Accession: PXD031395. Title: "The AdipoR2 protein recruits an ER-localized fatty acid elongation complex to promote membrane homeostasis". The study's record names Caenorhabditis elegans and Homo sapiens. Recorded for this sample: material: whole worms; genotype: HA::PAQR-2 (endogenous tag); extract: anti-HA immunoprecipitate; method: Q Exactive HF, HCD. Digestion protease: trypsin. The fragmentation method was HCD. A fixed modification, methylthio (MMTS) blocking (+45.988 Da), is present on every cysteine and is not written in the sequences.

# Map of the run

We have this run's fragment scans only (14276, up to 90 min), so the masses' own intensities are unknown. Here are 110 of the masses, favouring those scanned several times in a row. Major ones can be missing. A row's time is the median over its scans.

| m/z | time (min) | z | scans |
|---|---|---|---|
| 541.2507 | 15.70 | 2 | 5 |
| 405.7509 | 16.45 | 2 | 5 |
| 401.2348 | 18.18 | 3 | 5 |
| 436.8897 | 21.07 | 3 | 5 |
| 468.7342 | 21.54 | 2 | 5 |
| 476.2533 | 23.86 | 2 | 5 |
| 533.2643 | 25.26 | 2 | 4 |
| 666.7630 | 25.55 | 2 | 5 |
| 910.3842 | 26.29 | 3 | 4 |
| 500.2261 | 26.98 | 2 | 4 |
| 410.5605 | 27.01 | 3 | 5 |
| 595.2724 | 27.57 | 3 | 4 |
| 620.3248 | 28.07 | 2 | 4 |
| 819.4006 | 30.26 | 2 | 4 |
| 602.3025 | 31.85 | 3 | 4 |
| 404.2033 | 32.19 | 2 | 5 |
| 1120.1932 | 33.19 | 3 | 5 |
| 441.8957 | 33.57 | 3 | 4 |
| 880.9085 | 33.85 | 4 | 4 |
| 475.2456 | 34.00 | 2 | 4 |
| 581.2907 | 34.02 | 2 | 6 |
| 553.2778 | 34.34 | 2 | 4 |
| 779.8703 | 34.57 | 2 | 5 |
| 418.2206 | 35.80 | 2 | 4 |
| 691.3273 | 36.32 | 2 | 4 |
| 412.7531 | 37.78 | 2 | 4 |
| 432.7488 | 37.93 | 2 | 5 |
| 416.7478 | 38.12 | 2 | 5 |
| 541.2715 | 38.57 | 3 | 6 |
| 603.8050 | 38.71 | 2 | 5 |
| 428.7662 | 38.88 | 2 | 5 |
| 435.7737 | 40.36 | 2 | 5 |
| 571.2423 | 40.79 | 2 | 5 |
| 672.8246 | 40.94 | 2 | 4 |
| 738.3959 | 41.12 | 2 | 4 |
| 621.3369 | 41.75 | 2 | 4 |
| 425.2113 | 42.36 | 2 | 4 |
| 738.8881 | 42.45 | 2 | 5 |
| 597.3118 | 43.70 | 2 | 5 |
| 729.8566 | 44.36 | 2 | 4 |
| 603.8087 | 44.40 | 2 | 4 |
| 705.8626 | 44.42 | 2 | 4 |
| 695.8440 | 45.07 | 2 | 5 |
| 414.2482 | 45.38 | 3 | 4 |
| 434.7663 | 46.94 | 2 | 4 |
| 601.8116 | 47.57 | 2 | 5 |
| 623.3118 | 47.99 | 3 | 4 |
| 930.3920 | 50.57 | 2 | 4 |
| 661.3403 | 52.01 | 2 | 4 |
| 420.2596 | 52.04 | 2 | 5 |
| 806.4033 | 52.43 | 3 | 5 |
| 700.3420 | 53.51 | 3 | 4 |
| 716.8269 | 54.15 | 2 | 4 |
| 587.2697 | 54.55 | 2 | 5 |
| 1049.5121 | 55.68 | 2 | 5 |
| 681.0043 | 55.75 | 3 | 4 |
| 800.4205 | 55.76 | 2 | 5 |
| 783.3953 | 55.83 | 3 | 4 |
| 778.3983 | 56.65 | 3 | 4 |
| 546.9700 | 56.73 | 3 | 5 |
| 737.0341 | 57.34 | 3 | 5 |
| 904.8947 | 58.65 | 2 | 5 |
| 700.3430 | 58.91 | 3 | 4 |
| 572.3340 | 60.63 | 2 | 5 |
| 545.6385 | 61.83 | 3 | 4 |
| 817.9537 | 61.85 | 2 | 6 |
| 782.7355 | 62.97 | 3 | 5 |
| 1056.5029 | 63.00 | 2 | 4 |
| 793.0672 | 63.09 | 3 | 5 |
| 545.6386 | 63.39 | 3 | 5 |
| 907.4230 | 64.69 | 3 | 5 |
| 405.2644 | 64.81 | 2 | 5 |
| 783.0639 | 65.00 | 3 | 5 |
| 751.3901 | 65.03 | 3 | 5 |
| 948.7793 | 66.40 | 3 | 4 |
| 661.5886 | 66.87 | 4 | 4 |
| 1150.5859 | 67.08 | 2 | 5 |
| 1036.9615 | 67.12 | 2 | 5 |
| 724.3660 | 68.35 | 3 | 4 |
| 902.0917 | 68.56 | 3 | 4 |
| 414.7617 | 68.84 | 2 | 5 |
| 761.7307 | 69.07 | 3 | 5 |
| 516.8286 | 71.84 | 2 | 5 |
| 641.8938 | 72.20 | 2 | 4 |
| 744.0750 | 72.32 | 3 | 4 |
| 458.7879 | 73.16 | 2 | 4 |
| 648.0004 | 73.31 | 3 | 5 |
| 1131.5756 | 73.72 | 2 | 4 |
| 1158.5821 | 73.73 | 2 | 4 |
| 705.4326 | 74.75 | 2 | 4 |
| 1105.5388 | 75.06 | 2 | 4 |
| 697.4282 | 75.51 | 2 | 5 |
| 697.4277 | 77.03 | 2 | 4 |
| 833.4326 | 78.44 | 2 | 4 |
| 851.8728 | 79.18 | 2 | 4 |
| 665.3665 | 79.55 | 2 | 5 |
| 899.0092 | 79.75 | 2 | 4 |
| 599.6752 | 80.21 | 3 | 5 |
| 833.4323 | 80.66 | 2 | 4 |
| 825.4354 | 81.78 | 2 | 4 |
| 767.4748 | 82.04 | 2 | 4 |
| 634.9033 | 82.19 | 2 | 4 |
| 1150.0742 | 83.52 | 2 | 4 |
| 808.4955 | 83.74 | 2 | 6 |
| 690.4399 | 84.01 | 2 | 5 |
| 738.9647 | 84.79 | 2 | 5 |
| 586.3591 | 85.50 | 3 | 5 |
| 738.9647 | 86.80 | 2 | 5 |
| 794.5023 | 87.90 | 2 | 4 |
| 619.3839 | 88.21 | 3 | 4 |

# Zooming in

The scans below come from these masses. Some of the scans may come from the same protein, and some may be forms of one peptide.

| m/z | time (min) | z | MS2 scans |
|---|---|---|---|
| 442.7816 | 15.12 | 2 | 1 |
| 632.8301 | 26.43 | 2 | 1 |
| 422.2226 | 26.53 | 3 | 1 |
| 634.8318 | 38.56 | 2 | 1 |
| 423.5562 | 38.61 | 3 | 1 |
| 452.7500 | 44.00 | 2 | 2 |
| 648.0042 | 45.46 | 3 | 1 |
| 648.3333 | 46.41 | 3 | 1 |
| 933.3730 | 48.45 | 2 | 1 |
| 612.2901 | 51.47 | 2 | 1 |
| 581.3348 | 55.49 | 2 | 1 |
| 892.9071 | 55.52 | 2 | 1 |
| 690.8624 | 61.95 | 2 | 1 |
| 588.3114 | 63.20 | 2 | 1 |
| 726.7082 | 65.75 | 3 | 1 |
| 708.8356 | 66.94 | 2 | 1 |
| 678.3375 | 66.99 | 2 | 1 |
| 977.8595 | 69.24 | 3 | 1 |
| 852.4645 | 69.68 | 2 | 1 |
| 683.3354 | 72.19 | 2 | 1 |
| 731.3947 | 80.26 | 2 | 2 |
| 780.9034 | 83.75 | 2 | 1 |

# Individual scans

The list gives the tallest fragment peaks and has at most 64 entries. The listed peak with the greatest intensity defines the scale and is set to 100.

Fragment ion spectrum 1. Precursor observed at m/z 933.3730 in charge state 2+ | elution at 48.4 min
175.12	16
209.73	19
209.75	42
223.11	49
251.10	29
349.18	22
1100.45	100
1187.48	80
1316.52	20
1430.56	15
Identified fragments:
y_1: 175.12
y_3: 349.18
y_9: 1100.45
y_10: 1187.48
y_11: 1316.52
y_12: 1430.56
b_2: 251.10
a_2: 223.11
Ranking:
#1 SYANNESPCEQTFSSR: high, 90%
Source protein: Vitellogenin-6 (vit-6, P18948, Caenorhabditis elegans)

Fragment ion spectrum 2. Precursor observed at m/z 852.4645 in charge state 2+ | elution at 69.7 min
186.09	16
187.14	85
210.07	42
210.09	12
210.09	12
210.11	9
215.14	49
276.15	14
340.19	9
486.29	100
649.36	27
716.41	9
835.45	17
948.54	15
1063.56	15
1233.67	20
Identified fragments:
y_2: 276.15
y_4: 486.29
y_5: 649.36
y_7: 835.45
y_8: 948.54
y_9: 1063.56
y_11: 1233.67
b_2: 215.14
a_2: 187.14
AN internal: 186.09
PLE internal: 340.19
Ranking:
#1 TLANAGLDLSVYPLEK: very high, 99%
Source protein: Vitellogenin-6 (vit-6, P18948, Caenorhabditis elegans)

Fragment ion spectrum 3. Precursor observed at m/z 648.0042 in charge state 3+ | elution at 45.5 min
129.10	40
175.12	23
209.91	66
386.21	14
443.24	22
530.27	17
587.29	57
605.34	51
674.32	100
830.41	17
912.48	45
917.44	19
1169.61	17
Identified fragments:
y_1: 175.12
y_4: 386.21
y_5: 443.24
y_6: 530.27
y_7: 587.29
y_8: 674.32
y_10: 830.41
y_11: 917.44
b_9: 912.48
b_12: 1169.61
Ranking:
#1 KLAAENGLDLSGVSGSGPGGR: very high, 99%
Source protein: Dihydrolipoyllysine-residue acetyltransferase component of pyruvate dehydrogenase complex, mitochondrial (dlat-1, Q19749, Caenorhabditis elegans)

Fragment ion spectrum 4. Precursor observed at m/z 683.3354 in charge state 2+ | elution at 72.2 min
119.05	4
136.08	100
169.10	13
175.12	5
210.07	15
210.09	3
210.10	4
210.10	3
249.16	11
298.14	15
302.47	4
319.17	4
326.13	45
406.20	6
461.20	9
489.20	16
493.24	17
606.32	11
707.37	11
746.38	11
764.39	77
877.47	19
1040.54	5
Identified fragments: none made
Ranking: not identified

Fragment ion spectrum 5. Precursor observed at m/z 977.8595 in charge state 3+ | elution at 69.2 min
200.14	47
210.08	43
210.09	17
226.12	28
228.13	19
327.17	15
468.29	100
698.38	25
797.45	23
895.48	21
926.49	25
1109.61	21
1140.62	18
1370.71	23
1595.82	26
Identified fragments:
y_4: 468.29
y_6: 698.38
y_7: 797.45
y_8: 926.49
y_10: 1140.62
y_12: 1370.71
y_14: 1595.82
b_2: 228.13
a_2: 200.14
PQ internal: 226.12
TPQ internal: 327.17
Ranking:
#1 NIPIKDLNVDITPQTETLEVTEPPVR: high, 90%
Source protein: Electron transfer flavoprotein subunit beta (etfb-1, Q9TXI4, Caenorhabditis elegans)

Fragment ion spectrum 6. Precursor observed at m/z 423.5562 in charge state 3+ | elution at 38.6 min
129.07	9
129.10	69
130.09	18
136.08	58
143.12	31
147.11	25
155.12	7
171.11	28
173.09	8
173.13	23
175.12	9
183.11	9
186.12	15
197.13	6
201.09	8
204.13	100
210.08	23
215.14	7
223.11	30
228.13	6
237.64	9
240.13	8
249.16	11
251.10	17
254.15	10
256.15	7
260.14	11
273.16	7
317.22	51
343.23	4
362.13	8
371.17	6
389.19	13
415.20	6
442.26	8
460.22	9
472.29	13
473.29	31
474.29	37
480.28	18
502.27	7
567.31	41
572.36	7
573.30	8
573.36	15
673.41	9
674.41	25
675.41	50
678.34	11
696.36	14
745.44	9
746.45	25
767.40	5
Identified fragments:
y_1: 147.11
y_2: 204.13
y_3: 317.22
y_4: 480.28
y_5: 567.31
y_6: 696.36
y_7: 767.40
b_2: 260.14
b_3: 389.19
b_4: 502.27
b_5: 573.30
y_1-H2O: 129.10
y_1-NH3: 130.09
y_2-H2O: 186.12
y_6-H2O: 678.34
b_3-H2O: 371.17
KEIA internal: 442.26
imm Y: 136.08
Ranking:
#1 MKEIAESYLGK: very high, 99%
Source protein: Heat shock 70 kDa protein C (hsp-3, P27420, Caenorhabditis elegans)

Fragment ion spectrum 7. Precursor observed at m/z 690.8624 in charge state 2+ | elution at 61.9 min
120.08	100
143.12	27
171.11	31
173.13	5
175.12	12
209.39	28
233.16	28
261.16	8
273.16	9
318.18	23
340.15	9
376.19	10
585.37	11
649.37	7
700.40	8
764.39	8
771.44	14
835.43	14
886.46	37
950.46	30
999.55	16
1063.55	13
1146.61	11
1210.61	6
Identified fragments:
y_1: 175.12
y_5: 649.37
y_6: 764.39
y_7: 835.43
y_8: 950.46
y_9: 1063.55
y_10: 1210.61
b_2: 171.11
b_3: 318.18
y_5-CH4SO: 585.37
y_6-CH4SO: 700.40
y_7-CH4SO: 771.44
y_8-CH4SO: 886.46
y_9-CH4SO: 999.55
y_10-CH4SO: 1146.61
a_2: 143.12
FL-CO internal: 233.16
FL internal: 261.16
FLD internal: 376.19
imm F: 120.08
Ranking:
#1 AVFLDADTM(+15.99)IIR: very high, 99%
Source protein: glycogenin glucosyltransferase (gyg-2, O45819, Caenorhabditis elegans)

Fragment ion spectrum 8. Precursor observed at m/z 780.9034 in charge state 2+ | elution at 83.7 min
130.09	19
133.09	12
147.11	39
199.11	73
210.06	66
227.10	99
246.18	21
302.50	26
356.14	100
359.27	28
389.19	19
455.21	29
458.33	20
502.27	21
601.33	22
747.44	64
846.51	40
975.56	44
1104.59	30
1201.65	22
Identified fragments:
y_1: 147.11
y_2: 246.18
y_3: 359.27
y_4: 458.33
y_7: 747.44
y_8: 846.51
y_9: 975.56
y_10: 1104.59
y_11: 1201.65
y_11^2+: 601.33
y_1-NH3: 130.09
TP internal: 199.11
PE internal: 227.10
PEE internal: 356.14
VSAM internal: 389.19
PEEV internal: 455.21
Ranking:
#1 (-17.03)-QFTPEEVSAMVLVK: very high, 99%
Source protein: Heat shock 70 kDa protein C (hsp-3, P27420, Caenorhabditis elegans)

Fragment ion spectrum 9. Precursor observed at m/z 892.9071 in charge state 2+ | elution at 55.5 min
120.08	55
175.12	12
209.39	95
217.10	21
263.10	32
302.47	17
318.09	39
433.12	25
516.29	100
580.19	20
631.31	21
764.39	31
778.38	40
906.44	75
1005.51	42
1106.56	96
Identified fragments:
y_1: 175.12
y_5: 516.29
y_6: 631.31
y_7: 778.38
y_8: 906.44
y_9: 1005.51
y_10: 1106.56
b_2: 263.10
b_5: 580.19
DSD internal: 318.09
DSDD internal: 433.12
imm F: 120.08
Ranking:
#1 FDSDDVTVQFDGVNAR: very high, 99%
Source protein: Vitellogenin-6 (vit-6, P18948, Caenorhabditis elegans)

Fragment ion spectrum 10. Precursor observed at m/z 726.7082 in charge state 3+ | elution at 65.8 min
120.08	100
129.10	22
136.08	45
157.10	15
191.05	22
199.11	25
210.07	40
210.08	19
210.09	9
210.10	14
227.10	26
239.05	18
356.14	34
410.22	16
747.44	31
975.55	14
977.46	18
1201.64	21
Against scan 8, this peptide measures about 617.31 Da heavier. Recurring here: scan 8's y_7, y_9 and y_11.
Identified fragments:
y_7: 747.44
y_9: 975.55
y_11: 1201.64
b_2: 157.10
b_9: 977.46
a_2: 129.10
TP internal: 199.11
PE internal: 227.10
PEE internal: 356.14
imm F: 120.08
Ranking:
#1 VGSDNKQFTPEEVSAMVLVK: low, 60%
Source protein: Heat shock 70 kDa protein C (hsp-3, P27420, Caenorhabditis elegans), if the peptide is right

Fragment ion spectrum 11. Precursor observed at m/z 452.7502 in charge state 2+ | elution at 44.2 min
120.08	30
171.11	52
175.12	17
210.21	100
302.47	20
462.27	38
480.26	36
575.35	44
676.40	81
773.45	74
Identified fragments:
y_1: 175.12
y_4: 462.27
y_5: 575.35
y_6: 676.40
y_7: 773.45
Ranking:
#1 MPTISSIR: very high, 99%
Source protein: Vitellogenin-6 (vit-6, P18948, Caenorhabditis elegans)

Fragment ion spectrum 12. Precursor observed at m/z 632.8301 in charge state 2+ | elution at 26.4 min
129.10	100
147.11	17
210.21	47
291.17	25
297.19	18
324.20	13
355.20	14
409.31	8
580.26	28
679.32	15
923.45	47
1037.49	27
Identified fragments:
y_1: 147.11
y_3: 291.17
y_6: 580.26
y_7: 679.32
y_9: 923.45
y_10: 1037.49
y_1-H2O: 129.10
b_3-H2O: 324.20
Ranking:
#1 KVNPFVSSDSGK: very high, 99%
Source protein: Large ribosomal subunit protein uL24 (rpl-26, Q19869, Caenorhabditis elegans)

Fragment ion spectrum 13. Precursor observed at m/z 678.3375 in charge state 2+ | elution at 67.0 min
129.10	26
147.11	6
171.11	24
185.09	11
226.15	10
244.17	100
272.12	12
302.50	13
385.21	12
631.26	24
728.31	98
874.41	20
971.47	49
Identified fragments:
y_1: 147.11
y_2: 244.17
y_8: 874.41
y_9: 971.47
b_2: 171.11
b_4: 385.21
b_7: 728.31
y_1-H2O: 129.10
y_2-H2O: 226.15
GVD internal: 272.12
PCGVLD internal: 631.26
Ranking:
#1 LGVDPPCGVLDPK: very high, 99%
Source protein: Major sperm protein 32 (msp-32, P53018, Caenorhabditis elegans) (or a close relative)

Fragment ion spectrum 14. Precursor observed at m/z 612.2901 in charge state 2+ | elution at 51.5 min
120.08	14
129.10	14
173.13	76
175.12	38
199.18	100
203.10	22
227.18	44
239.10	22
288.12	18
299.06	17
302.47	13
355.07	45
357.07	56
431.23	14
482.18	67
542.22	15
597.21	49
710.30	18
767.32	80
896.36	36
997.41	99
Identified fragments:
y_1: 175.12
y_4: 482.18
y_5: 597.21
y_6: 710.30
y_7: 767.32
y_8: 896.36
y_9: 997.41
b_2: 227.18
a_2: 199.18
TEG internal: 288.12
Ranking:
#1 LLTEGIDGCTR: very high, 99%
Source protein: BolA-like protein 3 (CELE_Y105E8A.11, Q9NEY7, Caenorhabditis elegans)

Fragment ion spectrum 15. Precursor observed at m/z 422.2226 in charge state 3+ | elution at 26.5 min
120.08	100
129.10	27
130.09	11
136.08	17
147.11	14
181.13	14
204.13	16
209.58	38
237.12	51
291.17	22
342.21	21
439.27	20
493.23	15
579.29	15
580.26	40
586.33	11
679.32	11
Same neutral mass as scan 12, in a different charge state and at about the same time. The peaks in common include scan 12's y_1, y_3, y_6 and y_7.
Identified fragments:
y_1: 147.11
y_2: 204.13
y_3: 291.17
y_5: 493.23
y_6: 580.26
y_7: 679.32
b_3: 342.21
b_4: 439.27
b_5: 586.33
y_1-H2O: 129.10
y_1-NH3: 130.09
imm F: 120.08
Ranking:
#1 KVNPFVSSDSGK: very high, 99%
Source protein: Large ribosomal subunit protein uL24 (rpl-26, Q19869, Caenorhabditis elegans)

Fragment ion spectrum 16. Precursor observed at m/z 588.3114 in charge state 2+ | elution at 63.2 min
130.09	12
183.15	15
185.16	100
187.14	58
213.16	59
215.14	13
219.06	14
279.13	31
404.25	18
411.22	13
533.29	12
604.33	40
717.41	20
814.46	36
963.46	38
Identified fragments:
y_4: 404.25
y_5: 533.29
y_6: 604.33
y_7: 717.41
y_8: 814.46
y_9: 963.46
b_2: 213.16
y_1-NH3: 130.09
a_2: 185.16
PIAE internal: 411.22
Ranking:
#1 VICPIAEVGTK: very high, 99%
Source protein: Vitellogenin-6 (vit-6, P18948, Caenorhabditis elegans)

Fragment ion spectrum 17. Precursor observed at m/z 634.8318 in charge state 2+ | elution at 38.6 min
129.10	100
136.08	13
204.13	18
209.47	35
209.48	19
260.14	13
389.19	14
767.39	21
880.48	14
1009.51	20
The same neutral mass as scan 6, in a different charge state and at about the same time. Recurring here: scan 6's b_2, b_3, y_2 and y_7.
Identified fragments:
y_2: 204.13
y_7: 767.39
y_8: 880.48
y_9: 1009.51
b_2: 260.14
b_3: 389.19
y_1-H2O: 129.10
imm Y: 136.08
Ranking:
#1 MKEIAESYLGK: high, 90%
Source protein: Heat shock 70 kDa protein C (hsp-3, P27420, Caenorhabditis elegans)

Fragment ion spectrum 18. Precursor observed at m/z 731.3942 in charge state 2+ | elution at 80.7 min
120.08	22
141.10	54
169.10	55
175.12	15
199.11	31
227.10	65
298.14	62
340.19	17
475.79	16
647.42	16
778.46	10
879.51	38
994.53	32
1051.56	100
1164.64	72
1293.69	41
Identified fragments:
y_1: 175.12
y_5: 647.42
y_6: 778.46
y_7: 879.51
y_8: 994.53
y_9: 1051.56
y_10: 1164.64
y_11: 1293.69
b_2: 169.10
b_3: 298.14
a_2: 141.10
PE-CO internal: 199.11
PE internal: 227.10
PEL internal: 340.19
imm F: 120.08
Ranking:
#1 APELGDTMFLVLR: very high, 99%
Source protein: Long chain fatty acid elongase 2 (elo-2, Q9XVQ9, Caenorhabditis elegans)

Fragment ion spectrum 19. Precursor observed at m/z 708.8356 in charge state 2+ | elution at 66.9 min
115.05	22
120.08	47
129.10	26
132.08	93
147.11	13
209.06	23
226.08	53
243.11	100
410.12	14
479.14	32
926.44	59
Identified fragments:
y_1: 147.11
y_8: 926.44
b_2: 243.11
y_1-H2O: 129.10
b_2-NH3: 226.08
PCY internal: 410.12
imm F: 120.08
Ranking:
#1 NQFTPCYSVLAK: high, 90%
Source protein: Vitellogenin-6 (vit-6, P18948, Caenorhabditis elegans)

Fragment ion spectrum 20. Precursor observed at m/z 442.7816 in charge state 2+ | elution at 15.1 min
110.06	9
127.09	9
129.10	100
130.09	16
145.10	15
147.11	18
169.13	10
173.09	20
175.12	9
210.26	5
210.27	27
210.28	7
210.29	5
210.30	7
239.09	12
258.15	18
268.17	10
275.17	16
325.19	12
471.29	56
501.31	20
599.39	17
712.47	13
Identified fragments:
y_1: 147.11
y_2: 275.17
y_4: 471.29
y_5: 599.39
y_6: 712.47
b_2: 173.09
y_1-H2O: 129.10
y_1-NH3: 130.09
y_2-NH3: 258.15
b_3-H2O: 268.17
a_2: 145.10
PVQ internal: 325.19
Ranking:
#1 ATLKPVQK: very high, 99%
Source protein: Heat shock 70 kDa protein C (hsp-3, P27420, Caenorhabditis elegans) (or a close relative)

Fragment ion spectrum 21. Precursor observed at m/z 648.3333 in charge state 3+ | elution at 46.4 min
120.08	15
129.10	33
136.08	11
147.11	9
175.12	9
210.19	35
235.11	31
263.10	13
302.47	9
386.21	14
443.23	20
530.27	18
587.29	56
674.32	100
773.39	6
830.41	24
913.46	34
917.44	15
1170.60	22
Relative to scan 3, this peptide measures about 0.99 Da heavier. Recurring here: that scan's y_1, y_4, y_5, y_6, y_7, y_8, y_10 and y_11. Moved by the same mass: scan 3's b_9 to 913.46, b_12 to 1170.60.
Identified fragments:
y_1: 175.12
y_4: 386.21
y_5: 443.23
y_6: 530.27
y_7: 587.29
y_8: 674.32
y_9: 773.39
y_10: 830.41
y_11: 917.44
b_9: 913.46
b_12: 1170.60
Ranking:
#1 KLAAEN(+0.98)GLDLSGVSGSGPGGR: high, 90%
Source protein: Dihydrolipoyllysine-residue acetyltransferase component of pyruvate dehydrogenase complex, mitochondrial (dlat-1, Q19749, Caenorhabditis elegans)

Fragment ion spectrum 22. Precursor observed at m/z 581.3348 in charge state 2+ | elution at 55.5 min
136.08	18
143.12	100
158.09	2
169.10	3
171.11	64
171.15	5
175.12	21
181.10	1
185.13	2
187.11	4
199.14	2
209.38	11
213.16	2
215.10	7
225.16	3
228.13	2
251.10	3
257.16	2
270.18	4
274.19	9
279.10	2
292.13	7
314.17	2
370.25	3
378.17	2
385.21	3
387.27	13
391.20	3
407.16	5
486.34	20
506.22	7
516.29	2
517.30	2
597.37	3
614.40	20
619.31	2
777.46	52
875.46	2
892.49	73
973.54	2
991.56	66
Identified fragments:
y_1: 175.12
y_2: 274.19
y_3: 387.27
y_4: 486.34
y_5: 614.40
y_6: 777.46
y_7: 892.49
y_8: 991.56
b_2: 171.11
b_3: 270.18
b_4: 385.21
y_1-NH3: 158.09
y_2-NH3: 257.16
y_3-NH3: 370.25
y_5-NH3: 597.37
y_7-NH3: 875.46
y_8-H2O: 973.54
a_2: 143.12
VV-CO internal: 171.15
VD-CO internal: 187.11
VV internal: 199.14
VL internal: 213.16
VD internal: 215.10
QV internal: 228.13
DY-CO internal: 251.10
DY internal: 279.10
YQ internal: 292.13
VVD internal: 314.17
VDY internal: 378.17
YQV internal: 391.20
DYQ internal: 407.16
VDYQ internal: 506.22
imm Y: 136.08
Ranking:
#1 AVVDYQVLVR: very high, 99%
Source protein: Probable S-adenosylmethionine synthase 1 (sams-1, O17680, Caenorhabditis elegans) (or a close relative)

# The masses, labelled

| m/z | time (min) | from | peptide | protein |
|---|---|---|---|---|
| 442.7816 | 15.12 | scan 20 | ATLKPVQK | hsp-3 (or a close relative) |
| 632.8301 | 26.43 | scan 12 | KVNPFVSSDSGK | rpl-26 |
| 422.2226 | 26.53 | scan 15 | KVNPFVSSDSGK | rpl-26 |
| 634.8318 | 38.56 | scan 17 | MKEIAESYLGK | hsp-3 |
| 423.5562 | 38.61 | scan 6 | MKEIAESYLGK | hsp-3 |
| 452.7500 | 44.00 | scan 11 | MPTISSIR | vit-6 |
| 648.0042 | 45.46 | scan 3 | KLAAENGLDLSGVSGSGPGGR | dlat-1 |
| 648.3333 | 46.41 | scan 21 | KLAAEN(+0.98)GLDLSGVSGSGPGGR | dlat-1 |
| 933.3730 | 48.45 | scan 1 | SYANNESPCEQTFSSR | vit-6 |
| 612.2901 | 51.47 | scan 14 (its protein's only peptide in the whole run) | LLTEGIDGCTR | BolA-like protein 3 (Q9NEY7) (rests on one peptide) |
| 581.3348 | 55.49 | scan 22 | AVVDYQVLVR | sams-1 (or a close relative) |
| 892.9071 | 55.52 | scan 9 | FDSDDVTVQFDGVNAR | vit-6 |
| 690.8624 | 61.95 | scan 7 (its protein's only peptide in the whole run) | AVFLDADTM(+15.99)IIR | gyg-2 (rests on one peptide) |
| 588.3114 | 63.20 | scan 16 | VICPIAEVGTK | vit-6 |
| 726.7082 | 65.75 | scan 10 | VGSDNKQFTPEEVSAMVLVK (uncertain) | hsp-3, if the peptide is right |
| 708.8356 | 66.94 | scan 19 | NQFTPCYSVLAK | vit-6 |
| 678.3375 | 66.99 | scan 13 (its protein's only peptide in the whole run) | LGVDPPCGVLDPK | msp-32 (or a close relative) (rests on one peptide) |
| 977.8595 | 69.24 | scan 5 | NIPIKDLNVDITPQTETLEVTEPPVR | etfb-1 |
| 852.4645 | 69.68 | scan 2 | TLANAGLDLSVYPLEK | vit-6 |
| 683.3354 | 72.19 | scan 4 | no label | - |
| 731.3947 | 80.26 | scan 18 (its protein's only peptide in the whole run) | APELGDTMFLVLR | elo-2 (rests on one peptide) |
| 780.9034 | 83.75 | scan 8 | (-17.03)-QFTPEEVSAMVLVK | hsp-3 |

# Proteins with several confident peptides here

- Scans 1, 2, 9, 11, 16 and 19: 6 peptides of Vitellogenin-6 (vit-6, P18948, Caenorhabditis elegans). These scans cover residues 542-557, 647-662, 877-884, 922-932, 1359-1370 and 1449-1464 of its 1651 residues.
- Scans 6, 8, 17 and 20: 3 peptides of Heat shock 70 kDa protein C (hsp-3, P27420, Caenorhabditis elegans). These scans cover residues 144-168 and 342-349 of its 661 residues. 1 of the peptides could also come from a close relative. Scan 10 may belong here too.